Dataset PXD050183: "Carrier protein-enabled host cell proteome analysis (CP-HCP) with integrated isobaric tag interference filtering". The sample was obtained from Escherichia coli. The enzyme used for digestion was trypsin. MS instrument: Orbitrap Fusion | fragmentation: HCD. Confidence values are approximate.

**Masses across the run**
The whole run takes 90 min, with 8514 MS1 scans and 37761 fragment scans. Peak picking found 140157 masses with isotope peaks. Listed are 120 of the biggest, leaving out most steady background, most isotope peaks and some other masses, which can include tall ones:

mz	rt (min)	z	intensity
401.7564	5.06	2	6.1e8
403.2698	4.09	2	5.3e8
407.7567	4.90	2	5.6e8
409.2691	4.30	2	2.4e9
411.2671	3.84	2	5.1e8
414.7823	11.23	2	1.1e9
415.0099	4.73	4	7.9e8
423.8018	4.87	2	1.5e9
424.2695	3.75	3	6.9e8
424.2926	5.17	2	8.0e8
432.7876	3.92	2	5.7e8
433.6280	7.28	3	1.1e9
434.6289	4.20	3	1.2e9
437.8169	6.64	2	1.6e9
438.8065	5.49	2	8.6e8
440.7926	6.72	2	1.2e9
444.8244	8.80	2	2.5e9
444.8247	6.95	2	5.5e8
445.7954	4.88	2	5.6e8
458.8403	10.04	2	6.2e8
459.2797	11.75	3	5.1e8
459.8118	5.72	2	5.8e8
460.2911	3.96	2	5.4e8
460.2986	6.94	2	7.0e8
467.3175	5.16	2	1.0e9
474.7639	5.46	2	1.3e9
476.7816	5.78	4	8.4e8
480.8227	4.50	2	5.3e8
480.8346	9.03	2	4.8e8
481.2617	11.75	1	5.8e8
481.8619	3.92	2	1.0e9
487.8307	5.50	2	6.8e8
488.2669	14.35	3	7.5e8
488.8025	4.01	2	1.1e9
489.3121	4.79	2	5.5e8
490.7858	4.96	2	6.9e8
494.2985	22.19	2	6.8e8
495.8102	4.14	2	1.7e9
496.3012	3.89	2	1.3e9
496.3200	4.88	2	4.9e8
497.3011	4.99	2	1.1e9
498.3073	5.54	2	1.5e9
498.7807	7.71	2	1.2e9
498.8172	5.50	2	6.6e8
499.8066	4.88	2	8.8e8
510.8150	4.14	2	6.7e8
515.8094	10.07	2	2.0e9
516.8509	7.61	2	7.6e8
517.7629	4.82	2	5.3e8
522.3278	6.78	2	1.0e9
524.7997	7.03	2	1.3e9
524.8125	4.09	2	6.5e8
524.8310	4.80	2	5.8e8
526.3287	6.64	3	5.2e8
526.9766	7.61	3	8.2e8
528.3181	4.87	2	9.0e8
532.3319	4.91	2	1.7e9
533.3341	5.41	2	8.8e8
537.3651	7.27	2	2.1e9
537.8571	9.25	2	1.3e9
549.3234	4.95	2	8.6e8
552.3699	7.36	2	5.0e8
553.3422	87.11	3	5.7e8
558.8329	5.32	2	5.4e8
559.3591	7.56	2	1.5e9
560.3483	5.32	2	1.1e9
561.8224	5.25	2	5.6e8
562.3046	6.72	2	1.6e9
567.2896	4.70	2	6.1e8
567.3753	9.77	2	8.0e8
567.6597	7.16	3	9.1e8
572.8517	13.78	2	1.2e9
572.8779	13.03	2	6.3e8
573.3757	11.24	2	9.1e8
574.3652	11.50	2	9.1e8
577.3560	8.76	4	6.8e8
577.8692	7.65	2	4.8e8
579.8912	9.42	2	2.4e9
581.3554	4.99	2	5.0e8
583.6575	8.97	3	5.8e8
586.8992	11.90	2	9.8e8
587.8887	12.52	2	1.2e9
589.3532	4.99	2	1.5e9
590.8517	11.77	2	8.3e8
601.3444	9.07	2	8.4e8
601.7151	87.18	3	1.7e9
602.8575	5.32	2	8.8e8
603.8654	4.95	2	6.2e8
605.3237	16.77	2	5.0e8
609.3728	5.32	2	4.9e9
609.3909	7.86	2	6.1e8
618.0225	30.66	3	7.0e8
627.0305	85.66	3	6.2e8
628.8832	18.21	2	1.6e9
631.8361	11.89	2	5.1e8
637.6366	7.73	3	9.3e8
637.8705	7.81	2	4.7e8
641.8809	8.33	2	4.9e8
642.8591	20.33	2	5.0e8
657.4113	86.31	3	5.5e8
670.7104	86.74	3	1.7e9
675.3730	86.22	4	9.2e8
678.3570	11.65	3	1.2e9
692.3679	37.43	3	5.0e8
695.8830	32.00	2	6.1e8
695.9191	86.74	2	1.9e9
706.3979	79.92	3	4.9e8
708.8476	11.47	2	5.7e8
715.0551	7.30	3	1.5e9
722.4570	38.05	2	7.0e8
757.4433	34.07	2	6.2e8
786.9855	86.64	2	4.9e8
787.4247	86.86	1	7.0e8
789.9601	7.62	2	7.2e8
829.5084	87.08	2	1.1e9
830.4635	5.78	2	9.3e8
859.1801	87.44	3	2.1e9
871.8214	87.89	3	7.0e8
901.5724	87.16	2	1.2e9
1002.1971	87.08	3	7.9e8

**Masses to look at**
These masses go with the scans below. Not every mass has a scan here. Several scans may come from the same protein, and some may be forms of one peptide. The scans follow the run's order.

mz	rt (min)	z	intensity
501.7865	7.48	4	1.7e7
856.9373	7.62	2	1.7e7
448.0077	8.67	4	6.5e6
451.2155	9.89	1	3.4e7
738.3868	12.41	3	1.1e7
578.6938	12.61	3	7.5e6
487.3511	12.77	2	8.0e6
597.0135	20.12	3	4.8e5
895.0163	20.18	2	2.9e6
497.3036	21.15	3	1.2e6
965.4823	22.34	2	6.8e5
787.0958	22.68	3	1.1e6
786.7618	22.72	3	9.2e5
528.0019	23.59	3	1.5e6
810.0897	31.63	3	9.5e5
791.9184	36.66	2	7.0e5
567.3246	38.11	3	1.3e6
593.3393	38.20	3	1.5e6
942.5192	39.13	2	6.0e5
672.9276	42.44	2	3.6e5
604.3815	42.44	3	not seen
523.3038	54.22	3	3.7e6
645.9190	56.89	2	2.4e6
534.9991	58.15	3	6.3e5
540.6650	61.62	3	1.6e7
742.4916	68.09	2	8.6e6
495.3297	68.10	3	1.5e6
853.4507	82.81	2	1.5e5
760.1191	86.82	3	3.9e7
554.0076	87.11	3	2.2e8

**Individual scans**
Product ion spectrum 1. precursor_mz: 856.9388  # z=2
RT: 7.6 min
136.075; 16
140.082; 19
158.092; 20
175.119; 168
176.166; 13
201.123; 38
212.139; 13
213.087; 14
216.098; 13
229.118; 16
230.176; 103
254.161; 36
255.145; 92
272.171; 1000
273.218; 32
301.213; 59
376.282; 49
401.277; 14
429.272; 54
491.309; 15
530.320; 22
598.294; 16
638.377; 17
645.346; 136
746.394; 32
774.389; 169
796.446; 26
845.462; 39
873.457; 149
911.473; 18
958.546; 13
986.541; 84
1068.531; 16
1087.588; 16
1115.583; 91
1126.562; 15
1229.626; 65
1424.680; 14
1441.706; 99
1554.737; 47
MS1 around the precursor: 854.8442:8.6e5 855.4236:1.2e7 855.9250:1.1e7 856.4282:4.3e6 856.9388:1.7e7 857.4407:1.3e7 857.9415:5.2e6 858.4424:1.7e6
Explained peaks: 158.092 -> y1-17, 175.119 -> y1, 201.123 -> internal EV-28, 213.087 -> internal PD, 229.118 -> internal EV, 254.161 -> y2-18, 255.145 -> y2-17, 272.171 -> y2, 401.277 -> a2, 429.272 -> b2, 530.320 -> b3, 598.294 -> y5, 645.346 -> b4, 746.394 -> a5, 774.389 -> b5, 845.462 -> a6, 873.457 -> b6, 958.546 -> a7, 986.541 -> b7, 1068.531 -> y9, 1087.588 -> a8, 1115.583 -> b8, 1229.626 -> b9, 1424.680 -> b11-17, 1441.706 -> b11
Match: [+229.1629]-AQTDEVLENPDPR, secure
Protein: N5-carboxyaminoimidazole ribonucleotide mutase (purE, P0AG19)

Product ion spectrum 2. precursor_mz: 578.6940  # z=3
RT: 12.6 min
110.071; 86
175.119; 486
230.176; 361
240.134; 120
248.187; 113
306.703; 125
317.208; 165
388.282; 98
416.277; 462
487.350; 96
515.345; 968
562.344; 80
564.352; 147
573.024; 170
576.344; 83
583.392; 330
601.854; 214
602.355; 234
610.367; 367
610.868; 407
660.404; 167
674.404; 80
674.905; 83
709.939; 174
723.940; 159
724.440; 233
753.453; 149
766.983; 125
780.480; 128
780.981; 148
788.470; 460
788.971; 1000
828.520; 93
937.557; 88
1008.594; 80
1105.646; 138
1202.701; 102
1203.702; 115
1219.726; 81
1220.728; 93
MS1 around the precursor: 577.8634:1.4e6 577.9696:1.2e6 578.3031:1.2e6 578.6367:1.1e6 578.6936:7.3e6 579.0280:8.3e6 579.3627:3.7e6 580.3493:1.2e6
Explained peaks: 175.119 -> y1, 317.208 -> b1, 388.282 -> a2, 416.277 -> b2, 487.350 -> a3, 515.345 -> b3, 573.024 -> prec-17^3, 576.344 -> b9^2, 583.392 -> y5, 601.854 -> y11-17^2, 602.355 -> y11-17^2 13C, 610.367 -> y11^2, 610.868 -> y11^2 13C, 674.404 -> b11^2, 674.905 -> b11^2 13C, 723.940 -> b12^2, 724.440 -> b12^2 13C, 780.480 -> b6, 937.557 -> y8-17, 1008.594 -> y9-17, 1105.646 -> y10-17, 1202.701 -> y11-17, 1203.702 -> y11-17 13C, 1219.726 -> y11, 1220.728 -> y11 13C
Match: [+229.1629]-SVVPPATNRPVVLR, secure
Protein: 3-hydroxy-5-phosphonooxypentane-2,4-dione thiolase (lsrF, P76143)

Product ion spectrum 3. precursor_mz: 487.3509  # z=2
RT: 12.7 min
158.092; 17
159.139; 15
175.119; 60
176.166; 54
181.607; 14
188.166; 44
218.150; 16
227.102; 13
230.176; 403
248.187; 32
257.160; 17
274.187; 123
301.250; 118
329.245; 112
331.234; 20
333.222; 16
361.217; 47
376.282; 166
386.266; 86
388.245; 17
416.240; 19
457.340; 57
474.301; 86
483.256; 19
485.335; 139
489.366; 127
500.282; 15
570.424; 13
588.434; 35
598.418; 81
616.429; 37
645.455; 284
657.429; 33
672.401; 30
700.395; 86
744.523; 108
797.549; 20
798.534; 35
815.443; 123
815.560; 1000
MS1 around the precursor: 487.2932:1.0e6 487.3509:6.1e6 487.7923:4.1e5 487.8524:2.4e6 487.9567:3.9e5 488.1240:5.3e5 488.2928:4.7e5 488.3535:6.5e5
Explained peaks: none
Match: unassigned

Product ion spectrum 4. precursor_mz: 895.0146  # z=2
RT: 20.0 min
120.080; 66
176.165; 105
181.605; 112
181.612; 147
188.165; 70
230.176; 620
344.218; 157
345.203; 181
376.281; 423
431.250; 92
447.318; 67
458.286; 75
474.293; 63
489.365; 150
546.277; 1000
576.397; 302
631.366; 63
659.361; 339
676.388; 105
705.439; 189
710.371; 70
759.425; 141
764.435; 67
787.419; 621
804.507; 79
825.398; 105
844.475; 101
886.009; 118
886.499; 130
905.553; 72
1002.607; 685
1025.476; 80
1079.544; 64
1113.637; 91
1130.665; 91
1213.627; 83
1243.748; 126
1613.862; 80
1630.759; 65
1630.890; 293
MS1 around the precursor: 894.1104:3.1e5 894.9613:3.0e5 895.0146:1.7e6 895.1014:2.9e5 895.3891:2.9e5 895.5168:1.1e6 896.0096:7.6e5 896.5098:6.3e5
Explained peaks: 344.218 -> b1, 376.281 -> y1, 431.250 -> b2, 489.365 -> y2, 546.277 -> b3, 576.397 -> y3, 631.366 -> a4, 659.361 -> b4, 705.439 -> y4, 759.425 -> a5, 787.419 -> b5, 804.507 -> y5, 886.009 -> prec-18^2, 886.499 -> prec-17^2, 905.553 -> y6, 1002.607 -> y7, 1113.637 -> y8-17, 1130.665 -> y8, 1213.627 -> b9, 1243.748 -> y9
Match: [+229.1629]-NSDIQPTVESLK[+229.1629], secure
Protein: Histidine-binding periplasmic protein (hisJ, P0AEU2)

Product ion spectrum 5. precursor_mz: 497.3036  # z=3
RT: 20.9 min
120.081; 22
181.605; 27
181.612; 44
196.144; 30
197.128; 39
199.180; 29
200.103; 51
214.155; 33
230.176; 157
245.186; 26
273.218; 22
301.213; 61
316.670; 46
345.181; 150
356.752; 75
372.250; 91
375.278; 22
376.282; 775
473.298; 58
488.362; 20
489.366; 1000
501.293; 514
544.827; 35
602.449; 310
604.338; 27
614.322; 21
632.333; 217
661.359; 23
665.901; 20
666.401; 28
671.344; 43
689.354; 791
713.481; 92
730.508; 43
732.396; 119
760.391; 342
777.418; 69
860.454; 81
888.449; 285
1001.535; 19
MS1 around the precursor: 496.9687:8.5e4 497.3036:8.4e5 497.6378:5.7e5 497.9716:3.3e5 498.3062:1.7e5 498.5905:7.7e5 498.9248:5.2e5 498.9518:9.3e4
Explained peaks: 200.103 -> internal AQ, 245.186 -> y2^2, 273.218 -> a1, 301.213 -> b1, 372.250 -> b2, 376.282 -> y1, 473.298 -> a3, 489.366 -> y2, 501.293 -> b3, 602.449 -> y3, 604.338 -> a4, 614.322 -> b4-18, 632.333 -> b4, 661.359 -> a5, 671.344 -> b5-18, 689.354 -> b5, 713.481 -> y4-17, 730.508 -> y4, 732.396 -> a6, 760.391 -> b6, 860.454 -> a7, 888.449 -> b7, 1001.535 -> b8
Match: [+229.1629]-AAEMGAQIIK[+229.1629], secure
Protein: 3-hydroxy-5-phosphonooxypentane-2,4-dione thiolase (lsrF, P76143)

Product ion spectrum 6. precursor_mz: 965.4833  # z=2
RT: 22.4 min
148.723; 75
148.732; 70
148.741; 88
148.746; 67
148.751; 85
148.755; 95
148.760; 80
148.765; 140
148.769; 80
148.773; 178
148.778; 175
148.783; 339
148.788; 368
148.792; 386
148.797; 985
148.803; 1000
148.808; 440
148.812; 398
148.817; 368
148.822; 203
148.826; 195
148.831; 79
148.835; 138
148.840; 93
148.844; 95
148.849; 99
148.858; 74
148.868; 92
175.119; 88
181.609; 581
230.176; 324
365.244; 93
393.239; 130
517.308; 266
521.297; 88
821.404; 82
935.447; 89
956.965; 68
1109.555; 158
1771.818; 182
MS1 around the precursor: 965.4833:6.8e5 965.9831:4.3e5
Explained peaks: 175.119 -> y1, 365.244 -> a1, 393.239 -> b1, 517.308 -> y5, 521.297 -> b2, 821.404 -> b5, 935.447 -> b6, 956.965 -> prec-17^2, 1109.555 -> y10
Match: [+229.1629]-YQGQDNIYSDLTAGR, probable
Protein: Histidine-binding periplasmic protein (hisJ, P0AEU2)

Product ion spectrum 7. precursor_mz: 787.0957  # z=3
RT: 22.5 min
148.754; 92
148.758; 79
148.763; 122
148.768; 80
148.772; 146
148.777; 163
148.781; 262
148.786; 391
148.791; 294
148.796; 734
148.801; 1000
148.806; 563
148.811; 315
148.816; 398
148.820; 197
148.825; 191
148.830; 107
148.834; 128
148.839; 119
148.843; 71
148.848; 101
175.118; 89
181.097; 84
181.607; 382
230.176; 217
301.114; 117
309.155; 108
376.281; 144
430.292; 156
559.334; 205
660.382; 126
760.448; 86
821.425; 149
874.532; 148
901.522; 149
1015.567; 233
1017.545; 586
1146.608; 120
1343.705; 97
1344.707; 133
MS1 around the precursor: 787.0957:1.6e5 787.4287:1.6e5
Explained peaks: 175.118 -> y1, 430.292 -> b2, 559.334 -> b3, 660.382 -> b4, 821.425 -> y6, 901.522 -> b6, 1015.567 -> b7, 1017.545 -> y8, 1343.705 -> y11, 1344.707 -> y11 13C
Match: [+229.1629]-TVETQLNPTQPVNQQIYR via the M+1 peak, favoured; else [+229.1629]-TVETQLNPTQ[+0.9840]PVNQQIYR, outside chance
The 1 Da shift has two readings: isotope or deamidation.
Protein: Uncharacterized HTH-type transcriptional regulator YdfH (ydfH, P0ACM3)

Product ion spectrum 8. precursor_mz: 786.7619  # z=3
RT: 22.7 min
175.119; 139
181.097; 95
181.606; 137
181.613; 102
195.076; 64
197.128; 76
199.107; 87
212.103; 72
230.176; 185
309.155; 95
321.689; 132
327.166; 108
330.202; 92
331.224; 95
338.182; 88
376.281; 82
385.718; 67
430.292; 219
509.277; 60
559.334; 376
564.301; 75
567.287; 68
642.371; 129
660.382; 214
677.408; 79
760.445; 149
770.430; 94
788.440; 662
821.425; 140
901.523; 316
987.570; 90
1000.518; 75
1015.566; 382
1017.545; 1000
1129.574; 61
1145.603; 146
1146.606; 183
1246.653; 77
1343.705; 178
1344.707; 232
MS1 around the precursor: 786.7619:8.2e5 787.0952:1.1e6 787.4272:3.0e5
Explained peaks: 175.119 -> y1, 181.097 -> internal PT-18, 197.128 -> internal PV, 199.107 -> internal PT, 212.103 -> internal NP, 309.155 -> internal PTQ-18, 327.166 -> internal PTQ, 331.224 -> b1, 338.182 -> y2, 430.292 -> b2, 509.277 -> y8^2, 559.334 -> b3, 567.287 -> internal PVNQQ, 642.371 -> b4-18, 660.382 -> b4, 760.445 -> a5, 770.430 -> b5-18, 788.440 -> b5, 821.425 -> y6, 901.523 -> b6, 987.570 -> a7, 1000.518 -> y8-17, 1015.566 -> b7, 1017.545 -> y8, 1145.603 -> y9, 1146.606 -> y9 13C, 1246.653 -> y10, 1343.705 -> y11, 1344.707 -> y11 13C
Match: [+229.1629]-TVETQLNPTQPVNQQIYR, secure
Protein: Uncharacterized HTH-type transcriptional regulator YdfH (ydfH, P0ACM3)

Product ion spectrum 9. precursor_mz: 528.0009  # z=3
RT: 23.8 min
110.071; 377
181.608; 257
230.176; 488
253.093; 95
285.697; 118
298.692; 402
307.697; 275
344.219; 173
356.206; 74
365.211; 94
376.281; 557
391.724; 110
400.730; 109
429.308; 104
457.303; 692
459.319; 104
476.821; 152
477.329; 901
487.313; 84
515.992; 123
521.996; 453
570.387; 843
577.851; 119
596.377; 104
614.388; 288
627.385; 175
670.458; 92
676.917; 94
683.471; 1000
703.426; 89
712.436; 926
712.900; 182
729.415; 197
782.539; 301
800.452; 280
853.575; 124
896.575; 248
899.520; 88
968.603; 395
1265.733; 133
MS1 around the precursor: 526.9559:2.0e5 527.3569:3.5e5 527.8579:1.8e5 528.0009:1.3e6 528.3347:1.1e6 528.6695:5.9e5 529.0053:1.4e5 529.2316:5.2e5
Explained peaks: 110.071 -> imm H, 253.093 -> internal DH, 298.692 -> y3-18^2, 307.697 -> y3^2, 344.219 -> b1, 356.206 -> y4-18^2, 365.211 -> y4^2, 376.281 -> y1, 391.724 -> y5-18^2, 400.730 -> y5^2, 429.308 -> a2, 457.303 -> b2, 459.319 -> y2-18, 477.329 -> y2, 521.996 -> prec-18^3, 570.387 -> b3, 596.377 -> y3-18, 614.388 -> y3, 683.471 -> b4, 729.415 -> y4, 782.539 -> b5, 800.452 -> y5, 853.575 -> b6, 899.520 -> y6, 968.603 -> b7
Match: [+229.1629]-NILLVADHTK[+229.1629], secure
Protein: HTH-type transcriptional repressor CsqR (csqR, P32144)

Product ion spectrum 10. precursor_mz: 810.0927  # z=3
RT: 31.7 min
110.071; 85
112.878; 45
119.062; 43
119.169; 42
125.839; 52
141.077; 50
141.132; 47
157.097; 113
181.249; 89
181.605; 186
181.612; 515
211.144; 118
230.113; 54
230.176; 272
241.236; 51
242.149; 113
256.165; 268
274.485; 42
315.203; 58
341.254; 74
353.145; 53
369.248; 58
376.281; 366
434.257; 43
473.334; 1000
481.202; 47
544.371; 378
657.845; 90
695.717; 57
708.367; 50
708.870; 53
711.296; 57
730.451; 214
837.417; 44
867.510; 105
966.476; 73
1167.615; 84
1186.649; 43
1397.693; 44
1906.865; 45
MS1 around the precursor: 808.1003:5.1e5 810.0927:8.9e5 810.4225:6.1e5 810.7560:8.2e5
Explained peaks: 110.071 -> imm H, 157.097 -> b2, 230.113 -> internal TQ, 242.149 -> internal LQ, 256.165 -> b3, 341.254 -> a4, 369.248 -> b4, 376.281 -> y1, 434.257 -> y5^2, 473.334 -> y2, 544.371 -> y3, 657.845 -> y9^2, 708.367 -> y10^2, 708.870 -> y10^2 13C, 730.451 -> y4, 867.510 -> y5, 966.476 -> y15^2, 1167.615 -> y8, 1397.693 -> y10-18
Match: VGVLQGTTQETFGNEHWAPK[+229.1629], secure
Protein: Histidine-binding periplasmic protein (hisJ, P0AEU2)

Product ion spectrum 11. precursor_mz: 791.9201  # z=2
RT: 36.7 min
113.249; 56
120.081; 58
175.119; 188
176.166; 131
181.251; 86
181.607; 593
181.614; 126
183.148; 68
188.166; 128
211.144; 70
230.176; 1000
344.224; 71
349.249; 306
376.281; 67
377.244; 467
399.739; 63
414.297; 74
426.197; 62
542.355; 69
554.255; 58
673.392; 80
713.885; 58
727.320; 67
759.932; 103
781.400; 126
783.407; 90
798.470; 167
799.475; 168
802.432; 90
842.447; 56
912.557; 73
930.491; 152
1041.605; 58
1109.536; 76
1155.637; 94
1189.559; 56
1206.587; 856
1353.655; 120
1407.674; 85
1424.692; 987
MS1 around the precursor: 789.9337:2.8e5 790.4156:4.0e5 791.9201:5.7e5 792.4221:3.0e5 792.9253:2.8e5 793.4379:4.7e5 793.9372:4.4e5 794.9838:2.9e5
Explained peaks: 120.081 -> imm F, 175.119 -> y1, 349.249 -> a1, 377.244 -> b1, 426.197 -> internal PAQE, 554.255 -> internal PAQEQ, 673.392 -> b4, 781.400 -> y6, 783.407 -> prec-17^2, 802.432 -> b5, 930.491 -> b6, 1109.536 -> y9, 1189.559 -> y10-17, 1206.587 -> y10
Match: [+229.1629]-FPAQEQMTFVR, secure
Protein: DNA ligase (ligA, Q8XBL5)

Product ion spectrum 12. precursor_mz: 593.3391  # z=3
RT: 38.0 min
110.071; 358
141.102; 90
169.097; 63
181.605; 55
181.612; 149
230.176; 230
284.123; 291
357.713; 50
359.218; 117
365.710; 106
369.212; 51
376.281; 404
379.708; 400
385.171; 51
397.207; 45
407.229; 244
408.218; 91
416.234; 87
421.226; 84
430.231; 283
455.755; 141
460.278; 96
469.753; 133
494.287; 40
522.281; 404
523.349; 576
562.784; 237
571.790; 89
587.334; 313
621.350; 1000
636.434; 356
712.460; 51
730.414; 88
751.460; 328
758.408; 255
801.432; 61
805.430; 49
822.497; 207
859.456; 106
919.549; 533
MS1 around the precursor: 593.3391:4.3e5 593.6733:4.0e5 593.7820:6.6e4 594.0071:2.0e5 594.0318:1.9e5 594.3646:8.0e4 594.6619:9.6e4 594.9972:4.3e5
Explained peaks: 110.071 -> imm H, 141.102 -> internal PA-28, 169.097 -> internal PA, 284.123 -> internal PAD, 359.218 -> b1, 376.281 -> y1, 379.708 -> b4^2, 385.171 -> internal TPAD, 421.226 -> b5-18^2, 430.231 -> b5^2, 460.278 -> y6^2, 469.753 -> b6-18^2, 494.287 -> a2, 522.281 -> b2, 523.349 -> y2, 562.784 -> b8-18^2, 571.790 -> b8^2, 587.334 -> prec-18^3, 621.350 -> b3, 636.434 -> y3, 730.414 -> a4, 751.460 -> y4, 758.408 -> b4, 822.497 -> y5, 859.456 -> b5, 919.549 -> y6
Match: [+229.1629]-EYVHTPADLFK[+229.1629], secure
Protein: DNA ligase (ligA, Q8XBL5)

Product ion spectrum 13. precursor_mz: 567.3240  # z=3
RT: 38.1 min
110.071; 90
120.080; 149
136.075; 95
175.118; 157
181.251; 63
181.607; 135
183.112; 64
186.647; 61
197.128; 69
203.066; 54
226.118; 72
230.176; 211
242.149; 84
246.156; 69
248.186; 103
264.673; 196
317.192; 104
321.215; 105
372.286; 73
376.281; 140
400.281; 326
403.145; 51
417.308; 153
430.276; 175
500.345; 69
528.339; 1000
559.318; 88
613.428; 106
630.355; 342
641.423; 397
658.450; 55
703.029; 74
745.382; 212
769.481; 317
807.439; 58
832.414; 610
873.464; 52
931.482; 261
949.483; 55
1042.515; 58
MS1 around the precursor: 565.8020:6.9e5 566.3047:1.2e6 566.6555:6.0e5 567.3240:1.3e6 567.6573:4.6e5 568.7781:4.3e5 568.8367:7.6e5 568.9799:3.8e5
Explained peaks: 175.118 -> y1, 203.066 -> internal SD, 242.149 -> internal IQ, 246.156 -> y2, 317.192 -> y3, 403.145 -> internal SDAE, 430.276 -> y4, 559.318 -> y5, 630.355 -> y6, 641.423 -> b4, 745.382 -> y7, 769.481 -> b5, 832.414 -> y8, 931.482 -> y9, 1042.515 -> y10-17
Match: [+229.1629]-GIQLQVSDAELAAR, secure
Protein: Dihydroxy-acid dehydratase (ilvD, Q8XAV1)

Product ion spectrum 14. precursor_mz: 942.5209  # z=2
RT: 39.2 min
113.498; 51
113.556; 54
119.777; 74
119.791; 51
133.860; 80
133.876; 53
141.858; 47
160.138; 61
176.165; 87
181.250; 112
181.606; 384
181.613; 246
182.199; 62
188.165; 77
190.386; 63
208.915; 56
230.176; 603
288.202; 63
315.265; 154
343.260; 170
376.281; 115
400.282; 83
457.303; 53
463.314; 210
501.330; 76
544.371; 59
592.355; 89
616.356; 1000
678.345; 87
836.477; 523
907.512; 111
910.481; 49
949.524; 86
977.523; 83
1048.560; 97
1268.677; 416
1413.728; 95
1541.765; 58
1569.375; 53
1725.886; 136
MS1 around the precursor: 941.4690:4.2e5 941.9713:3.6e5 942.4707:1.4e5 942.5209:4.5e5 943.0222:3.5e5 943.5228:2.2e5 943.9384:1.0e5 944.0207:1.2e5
Explained peaks: 315.265 -> a1, 343.260 -> b1, 376.281 -> y1, 400.282 -> b2, 463.314 -> y2, 501.330 -> b3, 592.355 -> y3, 616.356 -> b4, 836.477 -> y5, 907.512 -> y6, 949.524 -> a7, 977.523 -> b7, 1048.560 -> b8, 1268.677 -> y9, 1541.765 -> y12
Match: [+229.1629]-IGTDPTYAPFESK[+229.1629], secure
Protein: Histidine-binding periplasmic protein (hisJ, P0AEU2)

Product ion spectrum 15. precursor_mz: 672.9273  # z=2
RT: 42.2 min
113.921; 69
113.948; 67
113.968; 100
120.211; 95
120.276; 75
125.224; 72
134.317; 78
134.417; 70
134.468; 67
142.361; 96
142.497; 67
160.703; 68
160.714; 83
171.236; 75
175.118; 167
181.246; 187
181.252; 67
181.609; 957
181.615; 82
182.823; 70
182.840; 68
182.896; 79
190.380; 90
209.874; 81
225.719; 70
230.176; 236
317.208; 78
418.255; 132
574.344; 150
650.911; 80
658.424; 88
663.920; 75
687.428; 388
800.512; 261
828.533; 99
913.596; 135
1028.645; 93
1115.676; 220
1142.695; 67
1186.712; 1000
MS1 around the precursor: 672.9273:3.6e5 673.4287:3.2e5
Explained peaks: 175.118 -> y1, 317.208 -> b1, 418.255 -> b2, 574.344 -> b4, 658.424 -> y6, 663.920 -> prec-18^2, 687.428 -> b5, 800.512 -> b6, 828.533 -> y8, 913.596 -> b7, 1028.645 -> y10
Match: [+229.1629]-STVGIILVTGR, secure
Protein: TorCAD operon transcriptional regulatory protein TorR (torR, P58357)

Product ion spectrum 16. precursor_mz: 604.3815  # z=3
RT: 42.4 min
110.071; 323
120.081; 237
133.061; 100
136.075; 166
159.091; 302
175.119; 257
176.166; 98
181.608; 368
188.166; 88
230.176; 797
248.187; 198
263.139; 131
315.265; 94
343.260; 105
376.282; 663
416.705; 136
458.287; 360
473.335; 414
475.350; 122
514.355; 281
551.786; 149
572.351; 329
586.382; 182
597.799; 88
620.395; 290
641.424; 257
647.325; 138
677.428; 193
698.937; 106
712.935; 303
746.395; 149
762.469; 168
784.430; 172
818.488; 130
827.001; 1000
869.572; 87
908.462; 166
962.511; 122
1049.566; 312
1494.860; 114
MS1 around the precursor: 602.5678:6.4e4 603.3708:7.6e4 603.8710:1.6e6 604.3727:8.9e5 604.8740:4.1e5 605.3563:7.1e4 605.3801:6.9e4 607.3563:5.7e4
Explained peaks: 175.119 -> y1, 315.265 -> a1, 343.260 -> b1, 458.287 -> b2, 514.355 -> b5^2, 572.351 -> y5, 620.395 -> b7^2, 677.428 -> y10^2, 712.935 -> b9^2, 762.469 -> b10^2, 784.430 -> y7
Match: [+229.1629]-LDVIK[+229.1629]PDGQVLR, secure
Protein: Alpha-2-macroglobulin (yfhM, P76578)

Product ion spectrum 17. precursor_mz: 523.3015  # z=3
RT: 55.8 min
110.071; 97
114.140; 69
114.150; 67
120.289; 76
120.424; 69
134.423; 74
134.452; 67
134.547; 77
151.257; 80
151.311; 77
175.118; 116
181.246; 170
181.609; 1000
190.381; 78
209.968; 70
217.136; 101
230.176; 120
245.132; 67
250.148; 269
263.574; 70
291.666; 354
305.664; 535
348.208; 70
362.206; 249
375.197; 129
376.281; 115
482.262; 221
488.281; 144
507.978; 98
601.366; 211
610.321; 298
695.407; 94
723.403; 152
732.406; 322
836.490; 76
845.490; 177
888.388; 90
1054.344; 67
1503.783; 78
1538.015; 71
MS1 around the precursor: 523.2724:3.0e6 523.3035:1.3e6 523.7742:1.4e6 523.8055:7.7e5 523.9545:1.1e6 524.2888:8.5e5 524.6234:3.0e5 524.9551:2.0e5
Explained peaks: 110.071 -> imm H, 175.118 -> y1, 217.136 -> internal LM-28, 245.132 -> internal LM, 305.664 -> b3^2, 362.206 -> b4^2, 375.197 -> y3, 482.262 -> b2, 488.281 -> y4, 601.366 -> y5, 610.321 -> b3, 695.407 -> a4, 723.403 -> b4, 732.406 -> y6, 836.490 -> b5, 845.490 -> y7
Match: [+229.1629]-HDQLLMLIAER, secure
Protein: HTH-type transcriptional repressor CsqR (csqR, P32144)

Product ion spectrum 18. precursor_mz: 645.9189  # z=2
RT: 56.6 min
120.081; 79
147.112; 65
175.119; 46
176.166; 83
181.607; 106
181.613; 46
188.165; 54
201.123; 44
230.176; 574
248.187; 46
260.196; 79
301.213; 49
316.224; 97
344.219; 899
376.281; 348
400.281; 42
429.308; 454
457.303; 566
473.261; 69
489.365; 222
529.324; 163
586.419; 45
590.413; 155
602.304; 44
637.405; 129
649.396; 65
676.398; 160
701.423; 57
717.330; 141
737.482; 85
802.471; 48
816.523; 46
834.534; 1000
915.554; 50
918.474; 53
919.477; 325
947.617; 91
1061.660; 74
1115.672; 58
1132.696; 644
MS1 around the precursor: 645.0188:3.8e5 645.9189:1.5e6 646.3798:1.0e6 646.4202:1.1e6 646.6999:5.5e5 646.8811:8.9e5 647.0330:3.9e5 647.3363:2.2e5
Explained peaks: 120.081 -> imm F, 316.224 -> a1, 344.219 -> b1, 376.281 -> y1, 429.308 -> a2, 457.303 -> b2, 489.365 -> y2, 590.413 -> y3, 637.405 -> prec-17^2, 701.423 -> b4, 737.482 -> y4, 802.471 -> b5, 816.523 -> y5-18, 834.534 -> y5, 915.554 -> b6, 947.617 -> y6
Match: [+229.1629]-NIPFTLK[+229.1629], secure
Protein: 3-hydroxy-5-phosphonooxypentane-2,4-dione thiolase (lsrF, P76143)

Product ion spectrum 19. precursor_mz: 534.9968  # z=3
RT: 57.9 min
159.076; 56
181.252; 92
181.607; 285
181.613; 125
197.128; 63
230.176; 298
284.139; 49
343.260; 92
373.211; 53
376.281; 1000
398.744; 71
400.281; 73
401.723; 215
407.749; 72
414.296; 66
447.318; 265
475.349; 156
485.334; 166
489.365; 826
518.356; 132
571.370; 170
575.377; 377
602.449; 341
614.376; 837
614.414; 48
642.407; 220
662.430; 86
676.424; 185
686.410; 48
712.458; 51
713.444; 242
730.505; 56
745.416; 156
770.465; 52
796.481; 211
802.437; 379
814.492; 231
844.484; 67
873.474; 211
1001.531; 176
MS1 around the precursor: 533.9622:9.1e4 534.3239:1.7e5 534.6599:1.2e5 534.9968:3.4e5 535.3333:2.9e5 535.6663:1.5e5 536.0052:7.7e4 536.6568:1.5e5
Against scan 5, the neutral mass is about 113.08 Da heavier. Shared peaks include scan 5's y1, y2, y3 and y4. Moved by the same mass: scan 5's b1 to 414.296 (b2 here), b2 to 485.334 (b3 here), b3 to 614.376 (b4 here), b4 to 745.416 (b5 here), b5 to 802.437 (b6 here).
Explained peaks: 343.260 -> b1, 376.281 -> y1, 414.296 -> b2, 485.334 -> b3, 489.365 -> y2, 602.449 -> y3, 614.376 -> b4, 730.505 -> y4, 745.416 -> b5, 802.437 -> b6, 873.474 -> b7, 1001.531 -> b8
Match: [+229.1629]-IAAEMGAQIIK[+229.1629], secure
Protein: 3-hydroxy-5-phosphonooxypentane-2,4-dione thiolase (lsrF, P76143)

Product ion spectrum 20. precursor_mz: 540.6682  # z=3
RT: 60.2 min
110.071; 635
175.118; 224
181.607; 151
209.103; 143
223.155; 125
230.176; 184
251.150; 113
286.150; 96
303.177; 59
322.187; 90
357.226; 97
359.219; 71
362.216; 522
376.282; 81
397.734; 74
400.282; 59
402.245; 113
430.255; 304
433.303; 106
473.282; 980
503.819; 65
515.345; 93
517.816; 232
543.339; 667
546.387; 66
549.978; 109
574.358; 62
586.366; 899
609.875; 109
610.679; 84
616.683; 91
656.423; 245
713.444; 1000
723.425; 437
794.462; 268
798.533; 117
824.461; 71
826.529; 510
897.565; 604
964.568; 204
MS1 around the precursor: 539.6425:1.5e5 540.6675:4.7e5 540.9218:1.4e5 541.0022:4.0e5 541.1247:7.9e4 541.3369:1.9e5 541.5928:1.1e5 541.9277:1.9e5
Explained peaks: 110.071 -> imm H, 175.118 -> y1, 209.103 -> internal AH, 223.155 -> internal HI-28, 251.150 -> internal HI, 286.150 -> y2-17, 303.177 -> y2, 322.187 -> internal LAH, 359.219 -> b1, 362.216 -> y6^2, 397.734 -> y7^2, 402.245 -> y3, 430.255 -> b2, 473.282 -> y4, 515.345 -> a3, 517.816 -> b8^2, 543.339 -> b3, 574.358 -> b9^2, 586.366 -> y5, 609.875 -> b10^2, 656.423 -> b4, 713.444 -> b5, 723.425 -> y6, 794.462 -> y7, 798.533 -> a6, 826.529 -> b6, 897.565 -> b7, 964.568 -> y9
Match: [+229.1629]-EALIGLAHIAVQR, secure
Protein: Octaprenyl diphosphate synthase (ispB, P0AD57)

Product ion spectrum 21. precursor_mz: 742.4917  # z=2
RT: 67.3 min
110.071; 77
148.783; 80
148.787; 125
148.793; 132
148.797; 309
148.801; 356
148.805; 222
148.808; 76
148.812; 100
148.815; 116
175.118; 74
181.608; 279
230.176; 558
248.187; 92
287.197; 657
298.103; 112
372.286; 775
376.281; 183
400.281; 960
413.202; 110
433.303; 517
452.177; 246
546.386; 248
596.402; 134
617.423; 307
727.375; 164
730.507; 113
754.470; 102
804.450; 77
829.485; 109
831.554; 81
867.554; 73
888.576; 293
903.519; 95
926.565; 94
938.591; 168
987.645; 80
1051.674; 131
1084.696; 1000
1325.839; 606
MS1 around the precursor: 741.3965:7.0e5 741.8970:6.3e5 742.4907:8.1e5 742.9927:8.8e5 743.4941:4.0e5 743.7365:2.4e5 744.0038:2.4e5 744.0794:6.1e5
Explained peaks: 287.197 -> b1, 372.286 -> a2, 376.281 -> y1, 400.281 -> b2, 433.303 -> y2, 546.386 -> y3, 596.402 -> b4, 617.423 -> y4, 730.507 -> y5, 754.470 -> b6, 831.554 -> y6, 867.554 -> b7, 888.576 -> y7, 938.591 -> b8, 987.645 -> y8, 1051.674 -> b9, 1084.696 -> y9
Match: [+229.1629]-GIPVGTLAIGK[+229.1629], secure
Protein: N5-carboxyaminoimidazole ribonucleotide mutase (purE, P0AG19)

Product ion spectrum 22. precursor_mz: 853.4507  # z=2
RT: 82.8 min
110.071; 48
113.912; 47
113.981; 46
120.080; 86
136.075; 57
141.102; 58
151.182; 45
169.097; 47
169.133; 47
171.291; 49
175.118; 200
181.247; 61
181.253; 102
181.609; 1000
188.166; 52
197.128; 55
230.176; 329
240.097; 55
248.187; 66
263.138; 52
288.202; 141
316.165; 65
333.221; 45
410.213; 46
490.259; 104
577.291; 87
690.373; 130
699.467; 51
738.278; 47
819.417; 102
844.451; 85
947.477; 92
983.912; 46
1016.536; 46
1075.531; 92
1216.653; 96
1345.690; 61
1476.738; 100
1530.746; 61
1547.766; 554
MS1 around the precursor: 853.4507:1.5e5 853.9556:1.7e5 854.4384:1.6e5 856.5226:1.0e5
Explained peaks: 175.118 -> y1, 288.202 -> y2, 333.221 -> a1, 490.259 -> b2, 577.291 -> b3, 690.373 -> b4, 819.417 -> b5, 844.451 -> prec-18^2, 947.477 -> b6, 1016.536 -> y8, 1075.531 -> b7, 1216.653 -> y10, 1345.690 -> y11
Match: [+229.1629]-MESIEQQLTELR, probable
Protein: DNA ligase (ligA, Q8XBL5)

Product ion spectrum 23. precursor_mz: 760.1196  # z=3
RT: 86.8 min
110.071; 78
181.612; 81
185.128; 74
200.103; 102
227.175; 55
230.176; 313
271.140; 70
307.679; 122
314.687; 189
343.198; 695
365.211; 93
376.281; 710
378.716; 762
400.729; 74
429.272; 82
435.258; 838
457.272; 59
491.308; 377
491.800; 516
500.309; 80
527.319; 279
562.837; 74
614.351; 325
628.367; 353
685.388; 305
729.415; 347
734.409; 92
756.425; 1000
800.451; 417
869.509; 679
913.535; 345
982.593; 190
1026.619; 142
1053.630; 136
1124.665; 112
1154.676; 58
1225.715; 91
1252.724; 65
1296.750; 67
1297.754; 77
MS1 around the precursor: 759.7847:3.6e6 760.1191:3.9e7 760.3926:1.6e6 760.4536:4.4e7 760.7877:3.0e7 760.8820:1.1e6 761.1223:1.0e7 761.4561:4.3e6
Explained peaks: 110.071 -> imm H, 185.128 -> internal AL, 200.103 -> internal AQ, 227.175 -> internal LL, 271.140 -> internal AAQ, 314.687 -> y3^2, 365.211 -> y4^2, 376.281 -> y1, 400.729 -> y5^2, 429.272 -> b3, 457.272 -> y6^2, 491.308 -> y2, 500.309 -> b4, 614.351 -> b5, 628.367 -> y3, 685.388 -> b6, 729.415 -> y4, 756.425 -> b7, 800.451 -> y5, 869.509 -> b8, 913.535 -> y6, 982.593 -> b9, 1026.619 -> y7, 1053.630 -> b10, 1124.665 -> b11, 1154.676 -> y8, 1225.715 -> y9, 1252.724 -> b12, 1296.750 -> y10, 1297.754 -> y10 13C
Match: [+229.1629]-AGAANAALLAAQILATHDK[+229.1629], secure
Protein: N5-carboxyaminoimidazole ribonucleotide mutase (purE, P0AG19)

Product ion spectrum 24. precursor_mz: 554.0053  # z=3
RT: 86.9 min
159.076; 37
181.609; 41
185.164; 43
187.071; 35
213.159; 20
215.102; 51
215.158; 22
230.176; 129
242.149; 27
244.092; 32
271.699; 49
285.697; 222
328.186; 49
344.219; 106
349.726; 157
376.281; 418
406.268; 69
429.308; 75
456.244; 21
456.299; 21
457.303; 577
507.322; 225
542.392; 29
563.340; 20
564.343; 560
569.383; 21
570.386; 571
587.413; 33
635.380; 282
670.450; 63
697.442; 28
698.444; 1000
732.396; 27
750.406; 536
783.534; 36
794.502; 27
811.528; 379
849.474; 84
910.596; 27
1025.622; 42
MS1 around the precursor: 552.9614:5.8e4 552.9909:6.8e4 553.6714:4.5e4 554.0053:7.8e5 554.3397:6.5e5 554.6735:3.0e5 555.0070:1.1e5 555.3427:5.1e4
Explained peaks: 159.076 -> internal DA-28, 185.164 -> internal LV-28, 187.071 -> internal DA, 213.159 -> internal LV, 215.102 -> internal VD, 242.149 -> internal IQ, 244.092 -> internal DAG, 344.219 -> b1, 376.281 -> y1, 429.308 -> a2, 457.303 -> b2, 507.322 -> y2, 542.392 -> a3, 564.343 -> y3, 570.386 -> b3, 635.380 -> y4, 670.450 -> a4, 698.444 -> b4, 732.396 -> y5-18, 750.406 -> y5, 783.534 -> a5, 794.502 -> b5-17, 811.528 -> b5, 849.474 -> y6, 910.596 -> b6, 1025.622 -> b7
Match: [+229.1629]-NIIQLVDAGMK[+229.1629], secure
Protein: 3-hydroxy-5-phosphonooxypentane-2,4-dione thiolase (lsrF, P76143)

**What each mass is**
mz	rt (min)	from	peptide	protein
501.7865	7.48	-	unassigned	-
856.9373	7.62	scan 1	[+229.1629]-AQTDEVLENPDPR	purE
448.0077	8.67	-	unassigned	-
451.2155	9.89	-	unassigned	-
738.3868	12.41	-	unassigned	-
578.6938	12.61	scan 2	[+229.1629]-SVVPPATNRPVVLR	lsrF
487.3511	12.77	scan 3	unassigned	-
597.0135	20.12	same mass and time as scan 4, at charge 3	[+229.1629]-NSDIQPTVESLK[+229.1629]	hisJ
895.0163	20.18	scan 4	[+229.1629]-NSDIQPTVESLK[+229.1629]	hisJ
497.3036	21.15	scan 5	[+229.1629]-AAEMGAQIIK[+229.1629]	lsrF
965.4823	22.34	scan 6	[+229.1629]-YQGQDNIYSDLTAGR	hisJ
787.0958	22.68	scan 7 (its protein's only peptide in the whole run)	[+229.1629]-TVETQLNPTQPVNQQIYR via the M+1 peak (uncertain)	ydfH (rests on one peptide)
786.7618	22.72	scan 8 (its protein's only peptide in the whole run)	[+229.1629]-TVETQLNPTQPVNQQIYR	ydfH (rests on one peptide)
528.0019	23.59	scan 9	[+229.1629]-NILLVADHTK[+229.1629]	csqR
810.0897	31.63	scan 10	VGVLQGTTQETFGNEHWAPK[+229.1629]	hisJ
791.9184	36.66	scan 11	[+229.1629]-FPAQEQMTFVR	ligA
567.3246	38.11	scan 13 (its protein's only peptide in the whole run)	[+229.1629]-GIQLQVSDAELAAR	ilvD (rests on one peptide)
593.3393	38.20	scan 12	[+229.1629]-EYVHTPADLFK[+229.1629]	ligA
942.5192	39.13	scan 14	[+229.1629]-IGTDPTYAPFESK[+229.1629]	hisJ
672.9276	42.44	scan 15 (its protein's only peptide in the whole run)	[+229.1629]-STVGIILVTGR	torR (rests on one peptide)
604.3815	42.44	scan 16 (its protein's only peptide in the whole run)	[+229.1629]-LDVIK[+229.1629]PDGQVLR	yfhM (rests on one peptide)
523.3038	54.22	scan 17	[+229.1629]-HDQLLMLIAER	csqR
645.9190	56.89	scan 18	[+229.1629]-NIPFTLK[+229.1629]	lsrF
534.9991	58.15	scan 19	[+229.1629]-IAAEMGAQIIK[+229.1629]	lsrF
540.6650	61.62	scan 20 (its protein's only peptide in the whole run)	[+229.1629]-EALIGLAHIAVQR	ispB (rests on one peptide)
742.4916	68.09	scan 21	[+229.1629]-GIPVGTLAIGK[+229.1629]	purE
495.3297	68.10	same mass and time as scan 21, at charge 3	[+229.1629]-GIPVGTLAIGK[+229.1629]	purE
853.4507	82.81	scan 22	[+229.1629]-MESIEQQLTELR	ligA
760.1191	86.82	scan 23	[+229.1629]-AGAANAALLAAQILATHDK[+229.1629]	purE
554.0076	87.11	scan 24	[+229.1629]-NIIQLVDAGMK[+229.1629]	lsrF

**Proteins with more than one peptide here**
- Scans 1, 21 and 23: 3 peptides of N5-carboxyaminoimidazole ribonucleotide mutase (purE, P0AG19). These scans cover residues 113-142 and 154-166 of its 169 residues.
- Scans 2, 5, 18, 19 and 24: 5 peptides of 3-hydroxy-5-phosphonooxypentane-2,4-dione thiolase (lsrF, P76143). These scans cover residues 21-27, 94-107, 155-165 and 193-203 of its 291 residues.
- Scans 4, 6, 10 and 14: 4 peptides of Histidine-binding periplasmic protein (hisJ, P0AEU2). These scans cover residues 30-42, 121-132, 136-155 and 162-176 of its 260 residues.
- Scans 9 and 17: 2 peptides of HTH-type transcriptional repressor CsqR (csqR, P32144). These scans cover residues 12-22 and 206-215 of its 261 residues.
- Scans 11, 12 and 22: 3 peptides of DNA ligase (ligA, Q8XBL5). These scans cover residues 1-12, 315-325 and 466-476 of its 671 residues.